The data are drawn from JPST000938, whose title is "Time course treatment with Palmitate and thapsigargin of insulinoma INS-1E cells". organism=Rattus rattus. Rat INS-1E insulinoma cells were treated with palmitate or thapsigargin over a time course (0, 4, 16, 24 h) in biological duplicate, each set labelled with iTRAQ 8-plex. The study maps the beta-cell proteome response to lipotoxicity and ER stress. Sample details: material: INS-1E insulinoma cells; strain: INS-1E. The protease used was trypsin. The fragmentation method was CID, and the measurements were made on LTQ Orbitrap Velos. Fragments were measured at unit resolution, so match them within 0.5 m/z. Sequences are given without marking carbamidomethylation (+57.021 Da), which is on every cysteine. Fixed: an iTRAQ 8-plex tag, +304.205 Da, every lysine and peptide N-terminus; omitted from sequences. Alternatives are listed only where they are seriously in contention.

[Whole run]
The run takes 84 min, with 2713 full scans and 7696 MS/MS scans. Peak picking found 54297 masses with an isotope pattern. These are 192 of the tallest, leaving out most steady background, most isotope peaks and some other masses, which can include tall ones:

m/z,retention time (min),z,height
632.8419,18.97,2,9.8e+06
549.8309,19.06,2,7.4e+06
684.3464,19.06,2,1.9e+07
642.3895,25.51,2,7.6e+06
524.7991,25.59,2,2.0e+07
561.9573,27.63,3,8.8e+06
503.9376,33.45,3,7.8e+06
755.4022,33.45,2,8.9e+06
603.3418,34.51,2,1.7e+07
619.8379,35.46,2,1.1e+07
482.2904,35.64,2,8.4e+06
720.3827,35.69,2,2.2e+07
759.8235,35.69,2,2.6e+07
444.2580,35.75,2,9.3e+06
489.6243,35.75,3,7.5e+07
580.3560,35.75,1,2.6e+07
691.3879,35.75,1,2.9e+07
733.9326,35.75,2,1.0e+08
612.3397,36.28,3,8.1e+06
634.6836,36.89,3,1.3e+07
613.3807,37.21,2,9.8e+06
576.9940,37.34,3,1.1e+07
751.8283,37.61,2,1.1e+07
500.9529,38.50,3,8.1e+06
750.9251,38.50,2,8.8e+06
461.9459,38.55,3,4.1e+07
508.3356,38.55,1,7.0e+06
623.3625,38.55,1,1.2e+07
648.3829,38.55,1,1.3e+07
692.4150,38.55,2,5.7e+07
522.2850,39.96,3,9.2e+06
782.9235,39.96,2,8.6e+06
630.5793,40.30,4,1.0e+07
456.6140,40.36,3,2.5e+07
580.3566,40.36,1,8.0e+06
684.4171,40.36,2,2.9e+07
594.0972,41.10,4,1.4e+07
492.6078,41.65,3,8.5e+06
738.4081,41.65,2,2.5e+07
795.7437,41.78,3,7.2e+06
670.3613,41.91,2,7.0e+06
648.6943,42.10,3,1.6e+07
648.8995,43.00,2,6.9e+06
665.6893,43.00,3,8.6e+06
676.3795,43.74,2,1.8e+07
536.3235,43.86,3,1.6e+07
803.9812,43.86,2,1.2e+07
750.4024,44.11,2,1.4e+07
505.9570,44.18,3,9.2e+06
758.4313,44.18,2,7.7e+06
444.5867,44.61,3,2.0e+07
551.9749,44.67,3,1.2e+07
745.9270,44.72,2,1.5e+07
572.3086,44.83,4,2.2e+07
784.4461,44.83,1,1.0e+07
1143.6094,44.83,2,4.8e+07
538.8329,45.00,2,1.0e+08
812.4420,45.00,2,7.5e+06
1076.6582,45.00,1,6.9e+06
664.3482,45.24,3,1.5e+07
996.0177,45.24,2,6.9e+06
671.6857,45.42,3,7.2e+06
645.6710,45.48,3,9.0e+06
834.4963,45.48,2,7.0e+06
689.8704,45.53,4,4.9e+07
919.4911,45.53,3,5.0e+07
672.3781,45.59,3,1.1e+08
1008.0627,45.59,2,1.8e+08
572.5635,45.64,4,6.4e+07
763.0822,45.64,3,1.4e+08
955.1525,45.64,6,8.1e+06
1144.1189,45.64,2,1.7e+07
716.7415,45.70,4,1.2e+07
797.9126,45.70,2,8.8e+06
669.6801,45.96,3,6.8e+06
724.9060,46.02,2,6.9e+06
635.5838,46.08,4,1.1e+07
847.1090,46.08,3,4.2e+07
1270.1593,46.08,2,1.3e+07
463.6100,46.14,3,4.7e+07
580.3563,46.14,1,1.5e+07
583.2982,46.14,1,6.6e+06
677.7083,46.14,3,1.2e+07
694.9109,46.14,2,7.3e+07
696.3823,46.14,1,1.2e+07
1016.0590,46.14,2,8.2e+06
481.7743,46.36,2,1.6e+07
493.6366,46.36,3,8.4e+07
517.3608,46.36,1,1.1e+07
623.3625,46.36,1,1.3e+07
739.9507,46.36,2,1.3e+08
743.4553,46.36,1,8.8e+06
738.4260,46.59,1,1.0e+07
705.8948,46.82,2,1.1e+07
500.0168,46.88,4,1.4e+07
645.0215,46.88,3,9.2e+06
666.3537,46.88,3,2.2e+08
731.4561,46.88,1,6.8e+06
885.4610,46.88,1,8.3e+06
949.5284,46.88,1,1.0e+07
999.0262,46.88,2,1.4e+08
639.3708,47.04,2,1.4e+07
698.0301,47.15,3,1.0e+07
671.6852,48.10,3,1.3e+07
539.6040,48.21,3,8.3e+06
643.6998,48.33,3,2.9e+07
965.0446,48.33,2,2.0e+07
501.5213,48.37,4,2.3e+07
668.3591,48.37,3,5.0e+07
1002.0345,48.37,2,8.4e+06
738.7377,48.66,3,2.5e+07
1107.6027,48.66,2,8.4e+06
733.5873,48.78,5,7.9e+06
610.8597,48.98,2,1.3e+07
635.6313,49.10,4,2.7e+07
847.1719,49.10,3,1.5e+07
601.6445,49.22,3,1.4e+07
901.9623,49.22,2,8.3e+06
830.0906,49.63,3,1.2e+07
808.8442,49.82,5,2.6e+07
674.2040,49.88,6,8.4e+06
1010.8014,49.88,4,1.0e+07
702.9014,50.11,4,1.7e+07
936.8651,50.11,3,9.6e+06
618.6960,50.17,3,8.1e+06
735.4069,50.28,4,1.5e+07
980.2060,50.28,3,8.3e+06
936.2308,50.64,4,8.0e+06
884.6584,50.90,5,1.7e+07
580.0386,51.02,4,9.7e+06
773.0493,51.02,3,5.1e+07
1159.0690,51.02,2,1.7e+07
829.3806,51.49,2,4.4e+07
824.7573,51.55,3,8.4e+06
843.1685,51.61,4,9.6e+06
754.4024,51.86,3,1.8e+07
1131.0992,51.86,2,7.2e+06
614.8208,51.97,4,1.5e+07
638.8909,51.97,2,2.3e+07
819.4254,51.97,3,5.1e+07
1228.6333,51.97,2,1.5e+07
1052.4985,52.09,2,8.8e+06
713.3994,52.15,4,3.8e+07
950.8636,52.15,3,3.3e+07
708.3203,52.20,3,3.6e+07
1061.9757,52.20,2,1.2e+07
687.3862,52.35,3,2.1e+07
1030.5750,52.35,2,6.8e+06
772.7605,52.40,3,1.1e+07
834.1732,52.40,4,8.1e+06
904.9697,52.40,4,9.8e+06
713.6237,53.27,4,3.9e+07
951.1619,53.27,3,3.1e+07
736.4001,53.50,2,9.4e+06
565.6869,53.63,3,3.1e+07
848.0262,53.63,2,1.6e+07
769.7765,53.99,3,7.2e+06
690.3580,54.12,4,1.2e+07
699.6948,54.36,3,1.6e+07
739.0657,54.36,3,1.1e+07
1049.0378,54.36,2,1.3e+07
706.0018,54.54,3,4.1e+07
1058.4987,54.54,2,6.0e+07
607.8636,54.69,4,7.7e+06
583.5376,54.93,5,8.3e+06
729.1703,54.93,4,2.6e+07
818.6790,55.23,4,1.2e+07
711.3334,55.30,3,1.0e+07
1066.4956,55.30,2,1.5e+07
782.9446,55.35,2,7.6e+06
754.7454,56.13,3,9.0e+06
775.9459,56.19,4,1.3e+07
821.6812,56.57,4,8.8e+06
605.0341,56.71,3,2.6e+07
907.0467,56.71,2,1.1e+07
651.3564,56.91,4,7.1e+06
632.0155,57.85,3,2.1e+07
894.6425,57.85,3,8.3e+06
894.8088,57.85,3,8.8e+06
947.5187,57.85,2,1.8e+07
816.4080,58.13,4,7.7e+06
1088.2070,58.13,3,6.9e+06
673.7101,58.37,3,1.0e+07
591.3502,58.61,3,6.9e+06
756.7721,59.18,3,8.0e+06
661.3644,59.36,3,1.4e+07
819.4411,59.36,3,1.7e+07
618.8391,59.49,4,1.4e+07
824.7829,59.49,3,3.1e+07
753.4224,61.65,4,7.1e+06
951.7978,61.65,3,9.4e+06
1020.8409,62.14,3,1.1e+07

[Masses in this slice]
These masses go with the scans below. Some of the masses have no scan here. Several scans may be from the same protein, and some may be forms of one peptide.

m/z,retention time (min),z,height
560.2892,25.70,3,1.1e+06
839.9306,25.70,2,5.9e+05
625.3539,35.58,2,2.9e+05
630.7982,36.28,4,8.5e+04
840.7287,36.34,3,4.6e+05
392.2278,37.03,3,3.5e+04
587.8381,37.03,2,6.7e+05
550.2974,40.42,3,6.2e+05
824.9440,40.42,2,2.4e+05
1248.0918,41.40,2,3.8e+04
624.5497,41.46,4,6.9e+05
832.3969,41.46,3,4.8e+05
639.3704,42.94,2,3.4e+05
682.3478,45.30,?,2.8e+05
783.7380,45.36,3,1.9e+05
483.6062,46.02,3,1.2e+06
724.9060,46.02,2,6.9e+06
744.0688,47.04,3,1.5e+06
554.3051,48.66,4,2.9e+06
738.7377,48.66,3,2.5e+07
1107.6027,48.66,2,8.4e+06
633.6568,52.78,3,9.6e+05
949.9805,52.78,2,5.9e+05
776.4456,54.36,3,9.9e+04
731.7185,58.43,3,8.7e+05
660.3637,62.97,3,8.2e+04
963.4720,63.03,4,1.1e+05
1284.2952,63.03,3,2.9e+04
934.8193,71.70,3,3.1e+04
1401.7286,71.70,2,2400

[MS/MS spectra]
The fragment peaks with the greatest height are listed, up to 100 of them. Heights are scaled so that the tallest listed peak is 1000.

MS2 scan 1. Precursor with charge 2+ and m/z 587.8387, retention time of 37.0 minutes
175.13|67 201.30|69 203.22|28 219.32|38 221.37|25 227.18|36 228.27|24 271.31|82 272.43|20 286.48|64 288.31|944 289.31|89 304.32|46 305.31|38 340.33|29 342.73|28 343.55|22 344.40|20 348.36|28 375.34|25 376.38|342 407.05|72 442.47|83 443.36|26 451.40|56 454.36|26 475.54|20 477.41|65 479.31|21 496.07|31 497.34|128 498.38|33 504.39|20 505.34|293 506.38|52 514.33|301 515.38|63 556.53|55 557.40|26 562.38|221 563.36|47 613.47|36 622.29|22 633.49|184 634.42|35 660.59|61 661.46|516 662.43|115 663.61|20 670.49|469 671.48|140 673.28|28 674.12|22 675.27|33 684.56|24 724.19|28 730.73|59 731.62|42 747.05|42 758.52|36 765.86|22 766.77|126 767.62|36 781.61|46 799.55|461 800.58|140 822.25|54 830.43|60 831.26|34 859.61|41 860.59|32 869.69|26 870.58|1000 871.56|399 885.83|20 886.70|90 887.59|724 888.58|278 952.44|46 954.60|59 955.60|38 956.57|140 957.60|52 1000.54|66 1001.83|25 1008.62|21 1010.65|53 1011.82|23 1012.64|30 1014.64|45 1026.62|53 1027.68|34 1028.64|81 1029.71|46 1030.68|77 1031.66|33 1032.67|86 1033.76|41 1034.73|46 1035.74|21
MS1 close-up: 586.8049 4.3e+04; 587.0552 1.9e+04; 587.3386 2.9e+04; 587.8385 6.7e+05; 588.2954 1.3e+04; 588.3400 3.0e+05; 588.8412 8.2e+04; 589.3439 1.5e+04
Proposed sequence: AEGVPELR - high
Peak annotations:
175.13 → y1
271.31 → y2-NH3
288.31 → y2
348.36 → a1
376.38 → b1
477.41 → a2
497.34 → y4-NH3
498.38 → y4-NH3 isotope
505.34 → b2
506.38 → b2 isotope
514.33 → y4
515.38 → y4 isotope
562.38 → b3
563.36 → b3 isotope
613.47 → y5
633.49 → a4
661.46 → b4
662.43 → b4 isotope
670.49 → y6
671.48 → y6 isotope
758.52 → b5
781.61 → y7-H2O
799.55 → y7
800.58 → y7 isotope
887.59 → b6
888.58 → b6 isotope

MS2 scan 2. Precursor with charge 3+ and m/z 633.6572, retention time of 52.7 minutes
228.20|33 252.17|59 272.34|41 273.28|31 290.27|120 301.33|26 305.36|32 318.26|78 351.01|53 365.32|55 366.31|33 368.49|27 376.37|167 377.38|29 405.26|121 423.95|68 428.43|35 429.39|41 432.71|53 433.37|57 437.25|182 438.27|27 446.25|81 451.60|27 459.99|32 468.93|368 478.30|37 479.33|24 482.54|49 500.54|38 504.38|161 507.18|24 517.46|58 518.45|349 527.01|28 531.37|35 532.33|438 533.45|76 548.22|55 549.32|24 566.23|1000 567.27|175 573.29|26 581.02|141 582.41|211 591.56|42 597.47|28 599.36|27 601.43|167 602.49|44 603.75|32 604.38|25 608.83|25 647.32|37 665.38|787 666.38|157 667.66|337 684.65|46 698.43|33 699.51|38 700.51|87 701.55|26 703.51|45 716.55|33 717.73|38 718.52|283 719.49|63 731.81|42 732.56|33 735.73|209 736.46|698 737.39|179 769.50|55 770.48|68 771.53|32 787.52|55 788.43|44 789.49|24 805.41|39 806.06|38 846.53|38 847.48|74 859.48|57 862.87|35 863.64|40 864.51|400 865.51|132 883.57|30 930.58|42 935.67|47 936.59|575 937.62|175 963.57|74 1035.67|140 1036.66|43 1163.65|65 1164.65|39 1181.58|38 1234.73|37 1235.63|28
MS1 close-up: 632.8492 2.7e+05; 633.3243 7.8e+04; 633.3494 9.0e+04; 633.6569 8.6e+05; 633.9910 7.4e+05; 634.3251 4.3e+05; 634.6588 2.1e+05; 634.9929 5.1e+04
Proposed sequence: AGVSVW[Dioxidation]VQAVEM[Oxidation]DR - fairly high
Peak annotations:
290.27 → y2
376.37 → b1
377.38 → b1 isotope
405.26 → a2
433.37 → b2
437.25 → y3
438.27 → y3 isotope
468.93 → b6 2+
504.38 → a3
518.45 → b7 2+
532.33 → b3
533.45 → b3 isotope
566.23 → y4
567.27 → y4 isotope
582.41 → b8 2+ or y9-H2O 2+
601.43 → b4-H2O
602.49 → b4-H2O isotope
647.32 → y5-H2O
665.38 → y5
666.38 → y5 isotope
667.66 → b10 2+
700.51 → b5-H2O
701.55 → b5-H2O isotope
718.52 → b5
719.49 → b5 isotope
736.46 → y6
737.39 → y6 isotope
864.51 → y7
865.51 → y7 isotope
936.59 → b6
937.62 → b6 isotope
963.57 → y8
1035.67 → b7
1036.66 → b7 isotope
1181.58 → y9
1234.73 → b9
1235.63 → b9 isotope

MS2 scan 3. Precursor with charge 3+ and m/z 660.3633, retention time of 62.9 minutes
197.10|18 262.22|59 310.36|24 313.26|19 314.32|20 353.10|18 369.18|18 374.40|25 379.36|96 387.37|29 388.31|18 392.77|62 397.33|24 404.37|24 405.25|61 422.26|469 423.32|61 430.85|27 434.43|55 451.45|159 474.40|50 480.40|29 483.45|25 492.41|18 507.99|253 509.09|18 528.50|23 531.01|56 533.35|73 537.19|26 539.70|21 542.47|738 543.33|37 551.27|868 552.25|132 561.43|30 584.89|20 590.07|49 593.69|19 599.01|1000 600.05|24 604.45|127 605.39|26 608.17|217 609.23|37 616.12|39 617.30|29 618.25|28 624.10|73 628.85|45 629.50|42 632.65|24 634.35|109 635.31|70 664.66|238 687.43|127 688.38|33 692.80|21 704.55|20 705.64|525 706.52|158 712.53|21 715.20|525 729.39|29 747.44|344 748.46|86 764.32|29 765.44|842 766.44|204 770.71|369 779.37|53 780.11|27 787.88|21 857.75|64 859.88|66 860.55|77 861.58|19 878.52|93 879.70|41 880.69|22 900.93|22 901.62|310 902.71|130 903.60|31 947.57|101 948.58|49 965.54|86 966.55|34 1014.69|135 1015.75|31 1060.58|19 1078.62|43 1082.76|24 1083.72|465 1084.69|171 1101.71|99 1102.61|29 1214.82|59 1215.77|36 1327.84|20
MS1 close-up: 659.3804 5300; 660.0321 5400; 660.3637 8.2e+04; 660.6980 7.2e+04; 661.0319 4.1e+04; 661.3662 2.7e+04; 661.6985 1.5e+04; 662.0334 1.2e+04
Proposed sequence: EGLTPVLSLLTECSR - high
Peak annotations:
262.22 → y2
405.25 → y3-NH3
422.26 → y3
423.32 → y3 isotope
434.43 → b1
451.45 → b6 2+
483.45 → y8 2+
507.99 → b7 2+
533.35 → y4-H2O
542.47 → b8-H2O 2+
551.27 → y4
552.25 → y4 isotope
599.01 → b9-H2O 2+
604.45 → b3
605.39 → b3 isotope
608.17 → b9 2+
634.35 → y5-H2O
664.66 → b10 2+
687.43 → b4-H2O
715.20 → b11 2+
747.44 → y6-H2O
748.46 → y6-H2O isotope
765.44 → y6
766.44 → y6 isotope
770.71 → b12-H2O 2+
860.55 → y7-H2O
861.58 → y7-H2O isotope
878.52 → y7
879.70 → y7 isotope
901.62 → b6
902.71 → b6 isotope
947.57 → y8-H2O
948.58 → y8-H2O isotope
965.54 → y8
966.55 → y8 isotope
1014.69 → b7
1015.75 → b7 isotope
1078.62 → y9
1083.72 → b8-H2O
1084.69 → b8-H2O isotope
1101.71 → b8
1102.61 → b8 isotope
1214.82 → b9
1215.77 → b9 isotope
1327.84 → b10

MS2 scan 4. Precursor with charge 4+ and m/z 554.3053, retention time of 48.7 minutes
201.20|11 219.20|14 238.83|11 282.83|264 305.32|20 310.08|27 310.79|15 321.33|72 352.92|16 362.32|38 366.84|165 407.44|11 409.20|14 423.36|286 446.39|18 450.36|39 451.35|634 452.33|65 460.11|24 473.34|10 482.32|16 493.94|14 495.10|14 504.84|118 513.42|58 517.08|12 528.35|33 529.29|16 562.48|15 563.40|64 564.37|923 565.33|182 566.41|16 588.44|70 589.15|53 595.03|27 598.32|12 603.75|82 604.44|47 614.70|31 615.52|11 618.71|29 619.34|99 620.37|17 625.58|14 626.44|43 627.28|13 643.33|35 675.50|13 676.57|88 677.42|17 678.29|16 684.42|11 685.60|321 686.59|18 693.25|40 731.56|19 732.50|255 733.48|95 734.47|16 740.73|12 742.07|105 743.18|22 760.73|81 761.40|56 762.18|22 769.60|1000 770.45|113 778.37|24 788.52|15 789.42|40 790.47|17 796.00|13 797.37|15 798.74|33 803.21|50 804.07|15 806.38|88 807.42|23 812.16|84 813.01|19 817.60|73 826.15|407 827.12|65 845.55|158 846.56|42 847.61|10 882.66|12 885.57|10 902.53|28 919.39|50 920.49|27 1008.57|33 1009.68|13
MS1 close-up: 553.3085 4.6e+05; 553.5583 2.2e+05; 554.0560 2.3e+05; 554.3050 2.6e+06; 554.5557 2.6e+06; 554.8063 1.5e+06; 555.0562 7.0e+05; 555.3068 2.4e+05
Proposed sequence: GPCIIYNEDNGIIK - high
Peak annotations:
282.83 → y2 2+
362.32 → b1
366.84 → b4 2+
423.36 → b5 2+
451.35 → y1
452.33 → y1 isotope
504.84 → b6 2+
564.37 → y2
565.33 → y2 isotope
603.75 → y8 2+
619.34 → b3
620.37 → b3 isotope
626.44 → b8 2+
676.57 → y9-H2O 2+
685.60 → y9 2+
732.50 → b4
733.48 → b4 isotope
742.07 → y10 2+
769.60 → b11 2+
826.15 → b12 2+
845.55 → b5
846.56 → b5 isotope
1008.57 → b6
1009.68 → b6 isotope

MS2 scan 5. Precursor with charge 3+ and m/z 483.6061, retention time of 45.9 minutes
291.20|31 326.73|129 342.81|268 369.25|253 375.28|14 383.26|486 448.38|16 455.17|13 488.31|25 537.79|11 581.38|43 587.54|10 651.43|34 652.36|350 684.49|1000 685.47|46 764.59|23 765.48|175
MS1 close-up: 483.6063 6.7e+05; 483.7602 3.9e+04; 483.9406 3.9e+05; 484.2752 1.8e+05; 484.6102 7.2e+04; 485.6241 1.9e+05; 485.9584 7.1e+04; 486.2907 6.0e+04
Proposed sequence: EM[Oxidation]AIPVLEAR - high
Peak annotations:
291.20 → b2 2+
326.73 → b3 2+
342.81 → y6 2+
375.28 → y3
383.26 → b4 2+
488.31 → y4
581.38 → b2
652.36 → b3
684.49 → y6
685.47 → y6 isotope
765.48 → b4

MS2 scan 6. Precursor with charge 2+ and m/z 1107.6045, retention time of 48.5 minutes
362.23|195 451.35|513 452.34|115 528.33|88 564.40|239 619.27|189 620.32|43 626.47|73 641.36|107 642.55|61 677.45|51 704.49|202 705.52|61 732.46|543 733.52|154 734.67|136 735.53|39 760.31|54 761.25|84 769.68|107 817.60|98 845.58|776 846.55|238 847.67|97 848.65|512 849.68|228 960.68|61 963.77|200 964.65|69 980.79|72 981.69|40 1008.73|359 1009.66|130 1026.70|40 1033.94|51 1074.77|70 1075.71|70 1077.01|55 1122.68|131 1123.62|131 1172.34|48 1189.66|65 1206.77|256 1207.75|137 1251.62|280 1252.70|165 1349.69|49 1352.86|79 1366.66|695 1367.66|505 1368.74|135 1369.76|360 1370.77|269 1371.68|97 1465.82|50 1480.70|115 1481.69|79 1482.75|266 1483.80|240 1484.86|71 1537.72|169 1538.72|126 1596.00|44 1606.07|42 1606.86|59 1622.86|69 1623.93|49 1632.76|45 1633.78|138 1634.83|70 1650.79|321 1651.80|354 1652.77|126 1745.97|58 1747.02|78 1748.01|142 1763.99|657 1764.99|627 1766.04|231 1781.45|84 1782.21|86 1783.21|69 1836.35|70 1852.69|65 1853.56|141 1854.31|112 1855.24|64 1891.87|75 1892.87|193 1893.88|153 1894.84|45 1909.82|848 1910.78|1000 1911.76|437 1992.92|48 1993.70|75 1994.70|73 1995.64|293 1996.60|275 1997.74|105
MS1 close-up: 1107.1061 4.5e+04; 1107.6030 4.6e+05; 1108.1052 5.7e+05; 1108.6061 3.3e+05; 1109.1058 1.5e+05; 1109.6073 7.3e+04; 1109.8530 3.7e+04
Same neutral mass as scan 4, in a different charge state and at about the same time. Recurring here: that scan's b1, b3, b4, b5, b6, y1 and y2.
Proposed sequence: GPCIIYNEDNGIIK - high
Peak annotations:
362.23 → b1
451.35 → y1
452.34 → y1 isotope
564.40 → y2
619.27 → b3
620.32 → b3 isotope
677.45 → y3
704.49 → a4
732.46 → b4
733.52 → b4 isotope
817.60 → a5
845.58 → b5
846.55 → b5 isotope
848.65 → y5
849.68 → y5 isotope
963.77 → y6
964.65 → y6 isotope
1008.73 → b6
1009.66 → b6 isotope
1074.77 → y7-H2O
1075.71 → y7-NH3
1122.68 → b7
1189.66 → y8-NH3
1206.77 → y8
1207.75 → y8 isotope
1251.62 → b8
1252.70 → b8 isotope
1349.69 → b9-NH3
1352.86 → y9-NH3
1366.66 → b9
1367.66 → b9 isotope
1369.76 → y9
1370.77 → y9 isotope
1465.82 → y10-NH3
1480.70 → b10
1481.69 → b10 isotope
1482.75 → y10
1483.80 → y10 isotope
1537.72 → b11
1538.72 → b11 isotope
1596.00 → y11
1622.86 → a12
1632.76 → b12-H2O
1633.78 → b12-NH3
1634.83 → b12-NH3 isotope
1650.79 → b12
1651.80 → b12 isotope
1745.97 → b13-H2O
1747.02 → b13-NH3
1763.99 → b13
1764.99 → b13 isotope

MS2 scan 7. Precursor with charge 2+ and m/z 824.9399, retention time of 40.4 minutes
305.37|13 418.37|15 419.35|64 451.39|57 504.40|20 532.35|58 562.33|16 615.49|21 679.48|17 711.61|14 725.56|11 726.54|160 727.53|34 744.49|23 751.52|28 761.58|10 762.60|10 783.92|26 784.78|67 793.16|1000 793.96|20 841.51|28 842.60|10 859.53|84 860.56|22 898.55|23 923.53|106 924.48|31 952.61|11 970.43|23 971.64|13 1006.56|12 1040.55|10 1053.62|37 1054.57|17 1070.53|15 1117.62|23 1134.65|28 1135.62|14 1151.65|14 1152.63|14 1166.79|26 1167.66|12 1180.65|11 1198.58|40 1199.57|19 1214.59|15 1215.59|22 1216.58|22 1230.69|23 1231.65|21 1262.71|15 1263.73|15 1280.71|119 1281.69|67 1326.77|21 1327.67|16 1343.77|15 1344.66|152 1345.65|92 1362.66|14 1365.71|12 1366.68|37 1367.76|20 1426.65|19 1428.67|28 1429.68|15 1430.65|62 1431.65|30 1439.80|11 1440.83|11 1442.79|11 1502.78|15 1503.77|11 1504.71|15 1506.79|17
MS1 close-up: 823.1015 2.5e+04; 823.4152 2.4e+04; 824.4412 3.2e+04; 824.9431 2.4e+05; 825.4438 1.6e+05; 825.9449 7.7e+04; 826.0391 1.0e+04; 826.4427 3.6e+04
Proposed sequence: NLM[Oxidation]EDFQK - high
Peak annotations:
419.35 → b1
451.39 → y1
532.35 → b2
726.54 → y3
727.53 → y3 isotope
841.51 → y4
842.60 → y4 isotope
923.53 → b5
924.48 → b5 isotope
970.43 → y5
1053.62 → b6-NH3
1054.57 → b6-NH3 isotope
1117.62 → y6
1198.58 → b7
1199.57 → b7 isotope
1230.69 → y7
1231.65 → y7 isotope

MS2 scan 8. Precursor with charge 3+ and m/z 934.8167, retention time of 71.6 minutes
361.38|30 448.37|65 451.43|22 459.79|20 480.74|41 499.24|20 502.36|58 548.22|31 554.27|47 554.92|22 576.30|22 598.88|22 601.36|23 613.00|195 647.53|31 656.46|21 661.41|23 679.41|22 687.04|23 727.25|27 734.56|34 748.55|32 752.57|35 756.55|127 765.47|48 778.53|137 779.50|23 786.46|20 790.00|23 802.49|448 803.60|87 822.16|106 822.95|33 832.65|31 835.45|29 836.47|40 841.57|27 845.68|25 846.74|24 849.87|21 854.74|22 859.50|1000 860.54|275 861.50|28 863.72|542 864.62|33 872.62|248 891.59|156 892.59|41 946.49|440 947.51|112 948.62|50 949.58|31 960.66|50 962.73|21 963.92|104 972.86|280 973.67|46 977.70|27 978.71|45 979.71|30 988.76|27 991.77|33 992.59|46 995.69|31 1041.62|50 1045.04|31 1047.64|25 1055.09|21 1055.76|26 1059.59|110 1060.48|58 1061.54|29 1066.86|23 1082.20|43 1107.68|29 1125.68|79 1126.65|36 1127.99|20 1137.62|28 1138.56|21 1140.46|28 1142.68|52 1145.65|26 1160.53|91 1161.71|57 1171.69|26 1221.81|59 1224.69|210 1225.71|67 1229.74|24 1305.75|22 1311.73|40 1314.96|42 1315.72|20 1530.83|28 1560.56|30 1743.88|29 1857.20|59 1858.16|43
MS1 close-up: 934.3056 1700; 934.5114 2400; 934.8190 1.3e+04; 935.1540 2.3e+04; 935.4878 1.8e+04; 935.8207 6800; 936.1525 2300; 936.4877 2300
Proposed sequence: GESTVLSFVSW[Dioxidation]LTLSGPEQSSVR - fairly high
Peak annotations:
361.38 → y3
448.37 → y4
576.30 → y5
613.00 → b9 2+
661.41 → b4-H2O
679.41 → b4
756.55 → b11-H2O 2+
765.47 → b11 2+
778.53 → b5
779.50 → b5 isotope
790.00 → y14 2+
802.49 → y7
803.60 → y7 isotope
822.16 → b12 2+
841.57 → y8-H2O
859.50 → y8
860.54 → y8 isotope
863.72 → b13-H2O 2+
872.62 → b13 2+
891.59 → b6
892.59 → b6 isotope
946.49 → y9
947.51 → y9 isotope
960.66 → b7-H2O
963.92 → b15-H2O 2+
972.86 → b15 2+
978.71 → b7
979.71 → b7 isotope
1041.62 → y10-H2O
1059.59 → y10
1060.48 → y10 isotope
1107.68 → b8-H2O
1125.68 → b8
1126.65 → b8 isotope
1142.68 → y11-H2O
1160.53 → y11
1161.71 → y11 isotope
1224.69 → b9
1225.71 → b9 isotope
1311.73 → b10
1743.88 → b13
1857.20 → b14
1858.16 → b14 isotope

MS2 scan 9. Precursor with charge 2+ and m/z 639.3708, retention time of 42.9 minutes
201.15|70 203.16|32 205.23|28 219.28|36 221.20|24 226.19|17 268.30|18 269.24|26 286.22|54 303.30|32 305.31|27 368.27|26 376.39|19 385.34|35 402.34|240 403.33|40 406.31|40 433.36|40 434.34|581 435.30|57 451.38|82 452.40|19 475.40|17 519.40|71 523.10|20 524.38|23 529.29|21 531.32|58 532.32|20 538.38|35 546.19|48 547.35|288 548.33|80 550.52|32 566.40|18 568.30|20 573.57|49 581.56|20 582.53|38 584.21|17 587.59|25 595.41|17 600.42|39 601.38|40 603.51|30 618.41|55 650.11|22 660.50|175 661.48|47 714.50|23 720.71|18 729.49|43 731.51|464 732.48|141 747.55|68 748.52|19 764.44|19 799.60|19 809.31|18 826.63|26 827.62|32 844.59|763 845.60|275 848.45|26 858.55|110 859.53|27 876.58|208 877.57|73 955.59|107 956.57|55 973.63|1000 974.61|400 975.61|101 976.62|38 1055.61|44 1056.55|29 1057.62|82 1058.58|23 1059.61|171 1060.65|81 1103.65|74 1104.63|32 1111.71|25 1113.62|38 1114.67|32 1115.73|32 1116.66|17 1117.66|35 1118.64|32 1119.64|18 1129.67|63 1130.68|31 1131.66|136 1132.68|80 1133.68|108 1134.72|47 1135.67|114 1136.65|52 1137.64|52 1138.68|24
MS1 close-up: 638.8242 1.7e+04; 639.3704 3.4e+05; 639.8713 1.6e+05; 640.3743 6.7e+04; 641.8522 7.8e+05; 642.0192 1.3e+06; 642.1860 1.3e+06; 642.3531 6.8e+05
Proposed sequence: EIISEVQR - high
Peak annotations:
286.22 → y2-NH3
303.30 → y2
385.34 → y3-NH3
402.34 → y3
403.33 → y3 isotope
406.31 → a1
434.34 → b1
435.30 → b1 isotope
519.40 → a2
531.32 → y4
532.32 → y4 isotope
547.35 → b2
548.33 → b2 isotope
600.42 → y5-H2O
601.38 → y5-NH3
618.41 → y5
660.50 → b3
661.48 → b3 isotope
714.50 → y6-NH3
729.49 → b4-H2O
731.51 → y6
732.48 → y6 isotope
747.55 → b4
748.52 → b4 isotope
826.63 → y7-H2O
827.62 → y7-NH3
844.59 → y7
845.60 → y7 isotope
858.55 → b5-H2O
859.53 → b5-H2O isotope
876.58 → b5
877.57 → b5 isotope
1103.65 → b7
1104.63 → b7 isotope

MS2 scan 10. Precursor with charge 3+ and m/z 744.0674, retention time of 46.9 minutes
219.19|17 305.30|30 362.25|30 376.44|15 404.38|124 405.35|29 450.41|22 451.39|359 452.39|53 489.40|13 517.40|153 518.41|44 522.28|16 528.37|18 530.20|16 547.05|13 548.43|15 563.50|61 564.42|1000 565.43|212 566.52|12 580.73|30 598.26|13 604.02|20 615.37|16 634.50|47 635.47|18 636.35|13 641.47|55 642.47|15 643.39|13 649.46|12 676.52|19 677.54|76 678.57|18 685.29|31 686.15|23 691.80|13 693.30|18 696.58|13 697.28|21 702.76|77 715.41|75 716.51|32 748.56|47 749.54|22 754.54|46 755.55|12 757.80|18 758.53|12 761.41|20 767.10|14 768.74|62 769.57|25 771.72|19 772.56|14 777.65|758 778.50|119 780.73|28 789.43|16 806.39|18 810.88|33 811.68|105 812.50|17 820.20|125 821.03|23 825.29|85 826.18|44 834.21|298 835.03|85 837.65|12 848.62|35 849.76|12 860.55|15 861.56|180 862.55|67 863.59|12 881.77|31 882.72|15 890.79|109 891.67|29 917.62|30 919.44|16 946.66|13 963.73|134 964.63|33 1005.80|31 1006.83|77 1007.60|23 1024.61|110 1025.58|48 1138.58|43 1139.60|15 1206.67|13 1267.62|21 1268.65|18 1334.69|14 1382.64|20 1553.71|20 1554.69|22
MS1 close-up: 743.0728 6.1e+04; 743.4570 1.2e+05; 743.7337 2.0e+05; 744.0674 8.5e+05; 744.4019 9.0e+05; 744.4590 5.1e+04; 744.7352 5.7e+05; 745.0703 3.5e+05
Relative to scan 6, the neutral mass is about 15.99 Da heavier. The peaks in common include that scan's b1, y1, y2, y3, y5 and y6. Moved by the same mass: that scan's b4 to 748.56, b5 to 861.56, b6 to 1024.61, b7 to 1138.58, b8 to 1267.62.
Proposed sequence: GP[Oxidation]CIIYNEDNGIIK - medium
Peak annotations:
362.25 → b1
451.39 → y1
452.39 → y1 isotope
564.42 → y2
565.43 → y2 isotope
604.02 → y8 2+
634.50 → b8 2+
677.54 → y3
678.57 → y3 isotope
748.56 → b4
749.54 → b4 isotope
777.65 → b11 2+
825.29 → b12-H2O 2+
834.21 → b12 2+
848.62 → y5
849.76 → y5 isotope
861.56 → b5
862.55 → b5 isotope
890.79 → b13 2+
963.73 → y6
964.63 → y6 isotope
1024.61 → b6
1025.58 → b6 isotope
1138.58 → b7
1139.60 → b7 isotope
1267.62 → b8
1268.65 → b8 isotope
1382.64 → b9

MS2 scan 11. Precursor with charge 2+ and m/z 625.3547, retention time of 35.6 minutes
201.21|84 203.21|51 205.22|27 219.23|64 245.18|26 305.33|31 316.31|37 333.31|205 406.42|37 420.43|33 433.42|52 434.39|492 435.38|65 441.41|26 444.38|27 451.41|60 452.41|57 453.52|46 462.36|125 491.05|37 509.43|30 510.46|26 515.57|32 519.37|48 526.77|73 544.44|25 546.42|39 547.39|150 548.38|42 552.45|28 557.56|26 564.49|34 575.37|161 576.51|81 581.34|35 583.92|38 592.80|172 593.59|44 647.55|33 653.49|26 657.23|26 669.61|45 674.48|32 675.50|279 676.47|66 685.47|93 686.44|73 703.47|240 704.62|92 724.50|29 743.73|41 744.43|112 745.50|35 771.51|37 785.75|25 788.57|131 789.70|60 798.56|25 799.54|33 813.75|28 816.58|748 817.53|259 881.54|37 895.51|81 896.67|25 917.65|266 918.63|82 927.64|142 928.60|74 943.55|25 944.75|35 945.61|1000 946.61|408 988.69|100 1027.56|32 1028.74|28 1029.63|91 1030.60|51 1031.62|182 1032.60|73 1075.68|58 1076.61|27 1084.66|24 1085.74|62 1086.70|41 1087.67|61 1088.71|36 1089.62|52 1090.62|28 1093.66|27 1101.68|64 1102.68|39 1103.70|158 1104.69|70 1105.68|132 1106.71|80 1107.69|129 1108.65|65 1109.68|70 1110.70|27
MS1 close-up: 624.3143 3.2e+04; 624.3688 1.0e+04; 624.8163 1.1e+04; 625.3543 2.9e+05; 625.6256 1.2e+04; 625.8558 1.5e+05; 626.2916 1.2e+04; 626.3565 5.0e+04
Proposed sequence: ELQIEASR - high
Peak annotations:
245.18 → y2-NH3
316.31 → y3-NH3
333.31 → y3
406.42 → a1
434.39 → b1
435.38 → b1 isotope
444.38 → y4-H2O
462.36 → y4
519.37 → a2
547.39 → b2
548.38 → b2 isotope
575.37 → y5
576.51 → y5 isotope
647.55 → a3
675.50 → b3
676.47 → b3 isotope
685.47 → y6-H2O
703.47 → y6
704.62 → y6 isotope
788.57 → b4
789.70 → b4 isotope
798.56 → y7-H2O
799.54 → y7-NH3
816.58 → y7
817.53 → y7 isotope
917.65 → b5
918.63 → b5 isotope
988.69 → b6
1075.68 → b7
1076.61 → b7 isotope

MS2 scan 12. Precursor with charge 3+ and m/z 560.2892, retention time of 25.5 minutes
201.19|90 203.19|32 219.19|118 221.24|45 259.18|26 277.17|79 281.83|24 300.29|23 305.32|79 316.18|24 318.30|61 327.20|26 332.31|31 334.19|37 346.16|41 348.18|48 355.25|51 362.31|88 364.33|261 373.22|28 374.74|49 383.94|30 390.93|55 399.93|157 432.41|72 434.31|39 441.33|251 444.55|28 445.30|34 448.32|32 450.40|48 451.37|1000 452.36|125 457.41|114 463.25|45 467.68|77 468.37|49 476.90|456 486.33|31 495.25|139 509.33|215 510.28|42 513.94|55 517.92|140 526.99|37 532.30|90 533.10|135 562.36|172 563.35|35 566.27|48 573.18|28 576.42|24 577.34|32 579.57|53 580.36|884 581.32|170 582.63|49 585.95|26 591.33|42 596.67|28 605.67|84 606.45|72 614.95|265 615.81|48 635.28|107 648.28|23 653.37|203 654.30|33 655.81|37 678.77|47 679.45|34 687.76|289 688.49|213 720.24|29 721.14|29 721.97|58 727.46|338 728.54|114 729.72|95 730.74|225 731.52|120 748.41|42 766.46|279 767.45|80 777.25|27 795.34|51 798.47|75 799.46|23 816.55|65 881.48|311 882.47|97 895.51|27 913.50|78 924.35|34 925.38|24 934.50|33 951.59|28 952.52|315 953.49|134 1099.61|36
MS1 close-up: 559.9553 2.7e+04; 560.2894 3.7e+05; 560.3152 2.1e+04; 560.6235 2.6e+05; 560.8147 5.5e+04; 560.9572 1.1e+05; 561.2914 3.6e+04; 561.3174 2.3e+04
Proposed sequence: GM[Oxidation]GSLDAM[Oxidation]EK - high
Peak annotations:
362.31 → b1
364.33 → y3 2+
399.93 → y4 2+
434.31 → y1-NH3
441.33 → b6 2+
451.37 → y1
452.36 → y1 isotope
457.41 → y5 2+
476.90 → b7 2+
509.33 → b2
510.28 → b2 isotope
513.94 → y6 2+
562.36 → y2-H2O
566.27 → b3
580.36 → y2
581.32 → y2 isotope
585.95 → y8 2+
614.95 → b9 2+
635.28 → b4-H2O
653.37 → b4
654.30 → b4 isotope
727.46 → y3
728.54 → y3 isotope
748.41 → b5-H2O
766.46 → b5
767.45 → b5 isotope
798.47 → y4
799.46 → y4 isotope
881.48 → b6
882.47 → b6 isotope
913.50 → y5
934.50 → b7-H2O
952.52 → b7
953.49 → b7 isotope
1099.61 → b8

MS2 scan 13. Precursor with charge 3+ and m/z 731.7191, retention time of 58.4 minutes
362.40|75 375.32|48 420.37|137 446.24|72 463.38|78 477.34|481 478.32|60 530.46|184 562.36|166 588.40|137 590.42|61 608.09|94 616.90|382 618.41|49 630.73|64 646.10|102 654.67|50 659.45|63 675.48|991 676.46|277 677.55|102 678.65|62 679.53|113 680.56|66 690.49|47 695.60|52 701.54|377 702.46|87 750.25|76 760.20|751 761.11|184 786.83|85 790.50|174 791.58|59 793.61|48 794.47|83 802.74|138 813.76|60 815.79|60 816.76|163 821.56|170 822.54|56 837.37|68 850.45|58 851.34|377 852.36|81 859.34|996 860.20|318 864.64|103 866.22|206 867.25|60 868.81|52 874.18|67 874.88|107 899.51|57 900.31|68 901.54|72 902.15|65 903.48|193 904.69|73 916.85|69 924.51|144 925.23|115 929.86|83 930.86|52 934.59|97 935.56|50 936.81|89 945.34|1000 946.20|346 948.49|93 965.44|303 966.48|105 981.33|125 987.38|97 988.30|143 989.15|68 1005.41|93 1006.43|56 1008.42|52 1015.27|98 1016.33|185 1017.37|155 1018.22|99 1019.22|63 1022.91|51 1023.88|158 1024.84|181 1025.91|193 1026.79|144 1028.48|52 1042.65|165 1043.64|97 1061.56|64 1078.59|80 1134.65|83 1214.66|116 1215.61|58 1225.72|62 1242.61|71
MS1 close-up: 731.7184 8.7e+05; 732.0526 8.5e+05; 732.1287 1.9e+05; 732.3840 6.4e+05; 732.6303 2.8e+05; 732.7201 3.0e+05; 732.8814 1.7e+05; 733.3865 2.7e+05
Proposed sequence: GDLCALAERLDIVAGCR - high
Peak annotations:
362.40 → b1
446.24 → y4-NH3
463.38 → y4
477.34 → b2
478.32 → b2 isotope
530.46 → y9 2+
562.36 → y5
590.42 → b3
646.10 → b9 2+
675.48 → y6
676.46 → y6 isotope
760.20 → b11 2+
790.50 → y7
791.58 → y7 isotope
802.74 → y14 2+
816.76 → b12 2+
821.56 → b5
822.54 → b5 isotope
859.34 → y15 2+
866.22 → b13 2+
901.54 → b14 2+
903.48 → y8
934.59 → b6
935.56 → b6 isotope
1042.65 → y9-NH3
1043.64 → y9-NH3 isotope
1134.65 → b8

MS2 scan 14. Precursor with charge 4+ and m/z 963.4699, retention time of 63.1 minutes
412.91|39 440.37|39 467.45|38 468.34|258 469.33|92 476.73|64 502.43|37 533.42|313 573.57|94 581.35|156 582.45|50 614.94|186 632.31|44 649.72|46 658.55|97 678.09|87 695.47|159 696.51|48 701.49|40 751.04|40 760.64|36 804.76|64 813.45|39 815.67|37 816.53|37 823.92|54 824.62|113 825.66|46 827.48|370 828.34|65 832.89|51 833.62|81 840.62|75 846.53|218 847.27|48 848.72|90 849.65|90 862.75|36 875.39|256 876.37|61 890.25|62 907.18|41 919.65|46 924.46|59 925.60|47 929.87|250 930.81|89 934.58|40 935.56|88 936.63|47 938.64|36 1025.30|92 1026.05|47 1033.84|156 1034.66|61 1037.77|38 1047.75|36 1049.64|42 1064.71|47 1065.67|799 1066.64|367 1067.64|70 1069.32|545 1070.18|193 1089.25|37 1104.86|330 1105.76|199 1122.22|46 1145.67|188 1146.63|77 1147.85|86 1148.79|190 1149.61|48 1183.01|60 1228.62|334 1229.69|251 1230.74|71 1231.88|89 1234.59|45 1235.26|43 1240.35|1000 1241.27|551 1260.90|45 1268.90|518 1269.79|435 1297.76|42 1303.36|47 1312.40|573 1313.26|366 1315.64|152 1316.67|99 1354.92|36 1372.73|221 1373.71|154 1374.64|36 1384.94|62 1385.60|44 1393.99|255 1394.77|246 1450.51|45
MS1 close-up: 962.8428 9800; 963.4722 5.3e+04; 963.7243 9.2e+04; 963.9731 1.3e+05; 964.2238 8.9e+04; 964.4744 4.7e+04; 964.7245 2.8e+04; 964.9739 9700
Proposed sequence: YLNEQLYSGPSSAAQCLFQEDPEAFLLYHR - high
Peak annotations:
440.37 → a1
468.34 → b1
469.33 → b1 isotope
533.42 → b6 2+
573.57 → y9 2+
581.35 → b2
582.45 → b2 isotope
614.94 → b7 2+
658.55 → b8 2+
695.47 → b3
696.51 → b3 isotope
701.49 → y5
824.62 → b4
825.66 → b4 isotope
827.48 → y21 3+
875.39 → y23 3+
919.65 → y7
929.87 → y24 3+
934.58 → b5-H2O
935.56 → b5-NH3
936.63 → b5-NH3 isotope
1033.84 → y16 2+
1065.67 → b6
1066.64 → b6 isotope
1069.32 → y17 2+
1104.86 → y18 2+
1145.67 → y9
1146.63 → y9 isotope
1228.62 → b7
1229.69 → b7 isotope
1231.88 → b19 2+
1240.35 → y21 2+
1268.90 → y22 2+
1297.76 → b8-H2O
1312.40 → y23 2+
1315.64 → b8
1316.67 → b8 isotope
1372.73 → b9
1373.71 → b9 isotope
1393.99 → y24 2+

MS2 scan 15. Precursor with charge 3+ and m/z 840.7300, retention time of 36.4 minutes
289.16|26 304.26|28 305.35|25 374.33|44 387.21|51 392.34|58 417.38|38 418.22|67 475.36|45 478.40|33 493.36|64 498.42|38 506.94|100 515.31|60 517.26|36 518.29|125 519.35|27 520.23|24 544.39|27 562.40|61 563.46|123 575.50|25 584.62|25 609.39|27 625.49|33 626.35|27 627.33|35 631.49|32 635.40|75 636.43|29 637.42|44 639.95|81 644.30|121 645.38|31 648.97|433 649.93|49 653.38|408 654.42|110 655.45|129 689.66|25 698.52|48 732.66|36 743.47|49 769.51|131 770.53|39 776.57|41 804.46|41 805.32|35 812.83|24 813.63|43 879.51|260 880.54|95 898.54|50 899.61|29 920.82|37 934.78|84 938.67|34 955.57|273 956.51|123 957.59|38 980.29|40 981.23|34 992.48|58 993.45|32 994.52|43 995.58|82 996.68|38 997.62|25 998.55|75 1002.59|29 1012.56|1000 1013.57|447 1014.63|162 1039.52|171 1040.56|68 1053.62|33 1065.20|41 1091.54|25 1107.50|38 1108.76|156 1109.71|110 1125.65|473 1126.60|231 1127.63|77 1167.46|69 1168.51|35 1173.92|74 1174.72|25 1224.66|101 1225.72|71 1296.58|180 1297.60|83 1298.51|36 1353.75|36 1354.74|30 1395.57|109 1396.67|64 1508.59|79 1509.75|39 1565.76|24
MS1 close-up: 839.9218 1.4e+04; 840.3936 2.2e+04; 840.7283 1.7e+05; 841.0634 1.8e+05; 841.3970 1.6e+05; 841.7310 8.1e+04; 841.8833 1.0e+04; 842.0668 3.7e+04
Proposed sequence: STCPECQEVIGGENHTLER - high
Peak annotations:
304.26 → y2
392.34 → b1
417.38 → y3
475.36 → b2-H2O
493.36 → b2
506.94 → y9 2+
518.29 → y4
519.35 → y4 isotope
563.46 → y10 2+
625.49 → a3
635.40 → b3-H2O
636.43 → b3-H2O isotope
637.42 → y5-H2O
648.97 → b8 2+
653.38 → b3
654.42 → b3 isotope
655.45 → y5
698.52 → b9 2+
769.51 → y6
770.53 → y6 isotope
879.51 → b5
898.54 → y7
899.61 → y7 isotope
934.78 → y16 2+
955.57 → y8
956.51 → y8 isotope
994.52 → y9-H2O
995.58 → y9-NH3
996.68 → y9-NH3 isotope
1012.56 → y9
1013.57 → y9 isotope
1039.52 → b6
1040.56 → b6 isotope
1065.20 → y18 2+
1125.65 → y10
1126.60 → y10 isotope
1224.66 → y11
1225.72 → y11 isotope
1296.58 → b8
1297.60 → b8 isotope
1353.75 → y12
1354.74 → y12 isotope
1395.57 → b9
1396.67 → b9 isotope
1565.76 → b11

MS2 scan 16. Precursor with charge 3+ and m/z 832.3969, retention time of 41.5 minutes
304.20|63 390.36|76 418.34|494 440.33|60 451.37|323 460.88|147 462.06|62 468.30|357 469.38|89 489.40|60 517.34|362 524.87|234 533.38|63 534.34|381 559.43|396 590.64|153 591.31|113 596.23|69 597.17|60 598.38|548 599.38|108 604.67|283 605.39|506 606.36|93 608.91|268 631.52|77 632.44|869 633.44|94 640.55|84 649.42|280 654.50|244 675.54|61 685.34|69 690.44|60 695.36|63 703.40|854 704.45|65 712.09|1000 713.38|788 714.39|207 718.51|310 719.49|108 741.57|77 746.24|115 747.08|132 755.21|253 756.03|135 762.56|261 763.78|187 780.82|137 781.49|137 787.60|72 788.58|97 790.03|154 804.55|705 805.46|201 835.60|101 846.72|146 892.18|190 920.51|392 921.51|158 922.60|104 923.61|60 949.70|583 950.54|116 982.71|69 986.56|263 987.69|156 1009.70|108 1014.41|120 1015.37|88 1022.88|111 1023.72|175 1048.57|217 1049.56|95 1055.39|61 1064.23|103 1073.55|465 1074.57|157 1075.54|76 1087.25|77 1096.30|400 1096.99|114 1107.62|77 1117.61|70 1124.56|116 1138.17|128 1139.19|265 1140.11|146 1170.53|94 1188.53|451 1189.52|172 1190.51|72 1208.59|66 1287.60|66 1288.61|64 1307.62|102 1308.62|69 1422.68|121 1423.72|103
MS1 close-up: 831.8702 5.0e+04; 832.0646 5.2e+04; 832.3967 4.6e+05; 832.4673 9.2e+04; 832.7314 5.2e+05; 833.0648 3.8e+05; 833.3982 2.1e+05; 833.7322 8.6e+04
Proposed sequence: YHLSDQCVDSCLDM[Oxidation]K - high
Peak annotations:
440.33 → a1
451.37 → y1
460.88 → b5 2+
468.30 → b1
469.38 → b1 isotope
524.87 → b6 2+
598.38 → y2
599.38 → y2 isotope
604.67 → b7 2+
605.39 → b2
606.36 → b2 isotope
654.50 → b8 2+
690.44 → a3
695.36 → y3-H2O
712.09 → b9 2+
713.38 → y3
714.39 → y3 isotope
718.51 → b3
719.49 → b3 isotope
788.58 → y10 2+
835.60 → b11 2+
892.18 → b12 2+
920.51 → b5
921.51 → b5 isotope
949.70 → b13 2+
986.56 → y5
987.69 → y5 isotope
1022.88 → b14 2+
1048.57 → b6
1049.56 → b6 isotope
1073.55 → y6
1074.57 → y6 isotope
1170.53 → y7-H2O
1188.53 → y7
1189.52 → y7 isotope
1208.59 → b7
1287.60 → y8
1288.61 → y8 isotope
1307.62 → b8
1308.62 → b8 isotope
1422.68 → b9
1423.72 → b9 isotope

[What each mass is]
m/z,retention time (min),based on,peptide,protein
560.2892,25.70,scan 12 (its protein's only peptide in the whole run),GM[Oxidation]GSLDAM[Oxidation]EK,Impdh1 (rests on one peptide)
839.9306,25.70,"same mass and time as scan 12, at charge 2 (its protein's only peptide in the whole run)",GM[Oxidation]GSLDAM[Oxidation]EK,Impdh1 (rests on one peptide)
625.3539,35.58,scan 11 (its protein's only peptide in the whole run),ELQIEASR,Pcnt (rests on one peptide)
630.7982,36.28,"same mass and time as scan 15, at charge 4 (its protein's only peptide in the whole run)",STCPECQEVIGGENHTLER,Znfx1 (rests on one peptide)
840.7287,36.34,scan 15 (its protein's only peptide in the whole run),STCPECQEVIGGENHTLER,Znfx1 (rests on one peptide)
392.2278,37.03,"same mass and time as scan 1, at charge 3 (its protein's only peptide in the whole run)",AEGVPELR,Gprin1 (rests on one peptide)
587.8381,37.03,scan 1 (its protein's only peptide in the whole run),AEGVPELR,Gprin1 (rests on one peptide)
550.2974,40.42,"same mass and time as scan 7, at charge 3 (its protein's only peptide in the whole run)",NLM[Oxidation]EDFQK,Vps45 (rests on one peptide)
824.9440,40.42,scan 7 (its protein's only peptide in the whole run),NLM[Oxidation]EDFQK,Vps45 (rests on one peptide)
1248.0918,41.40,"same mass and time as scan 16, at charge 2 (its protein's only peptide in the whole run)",YHLSDQCVDSCLDM[Oxidation]K,Vwa5al1 (rests on one peptide)
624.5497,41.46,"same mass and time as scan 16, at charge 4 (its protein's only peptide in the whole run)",YHLSDQCVDSCLDM[Oxidation]K,Vwa5al1 (rests on one peptide)
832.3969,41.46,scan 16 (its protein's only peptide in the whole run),YHLSDQCVDSCLDM[Oxidation]K,Vwa5al1 (rests on one peptide)
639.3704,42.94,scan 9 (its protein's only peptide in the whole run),EIISEVQR,Asap2 (rests on one peptide)
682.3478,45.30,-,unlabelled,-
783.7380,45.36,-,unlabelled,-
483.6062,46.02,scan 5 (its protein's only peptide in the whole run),EM[Oxidation]AIPVLEAR,Aldh18a1 (rests on one peptide)
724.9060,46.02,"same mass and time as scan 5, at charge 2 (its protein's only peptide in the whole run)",EM[Oxidation]AIPVLEAR,Aldh18a1 (rests on one peptide)
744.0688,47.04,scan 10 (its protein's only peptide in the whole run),GP[Oxidation]CIIYNEDNGIIK (uncertain),"Rpl4, if the peptide is right (rests on one peptide)"
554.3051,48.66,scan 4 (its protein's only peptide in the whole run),GPCIIYNEDNGIIK,Rpl4 (rests on one peptide)
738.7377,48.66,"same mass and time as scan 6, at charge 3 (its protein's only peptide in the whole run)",GPCIIYNEDNGIIK,Rpl4 (rests on one peptide)
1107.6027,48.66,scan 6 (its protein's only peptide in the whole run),GPCIIYNEDNGIIK,Rpl4 (rests on one peptide)
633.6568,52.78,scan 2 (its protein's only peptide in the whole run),AGVSVW[Dioxidation]VQAVEM[Oxidation]DR,Stard10 (rests on one peptide)
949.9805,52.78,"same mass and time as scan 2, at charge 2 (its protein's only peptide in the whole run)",AGVSVW[Dioxidation]VQAVEM[Oxidation]DR,Stard10 (rests on one peptide)
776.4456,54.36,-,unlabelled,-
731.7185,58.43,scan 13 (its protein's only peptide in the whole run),GDLCALAERLDIVAGCR,Bloc1s3 (rests on one peptide)
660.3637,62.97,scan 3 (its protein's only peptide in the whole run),EGLTPVLSLLTECSR,Ric8b (rests on one peptide)
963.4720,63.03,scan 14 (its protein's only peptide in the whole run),YLNEQLYSGPSSAAQCLFQEDPEAFLLYHR,Rrp8 (rests on one peptide)
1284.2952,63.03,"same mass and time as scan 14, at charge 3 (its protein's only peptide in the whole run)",YLNEQLYSGPSSAAQCLFQEDPEAFLLYHR,Rrp8 (rests on one peptide)
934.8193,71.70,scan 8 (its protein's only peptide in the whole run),GESTVLSFVSW[Dioxidation]LTLSGPEQSSVR,Gbf1 (rests on one peptide)
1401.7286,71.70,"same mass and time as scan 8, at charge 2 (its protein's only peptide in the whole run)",GESTVLSFVSW[Dioxidation]LTLSGPEQSSVR,Gbf1 (rests on one peptide)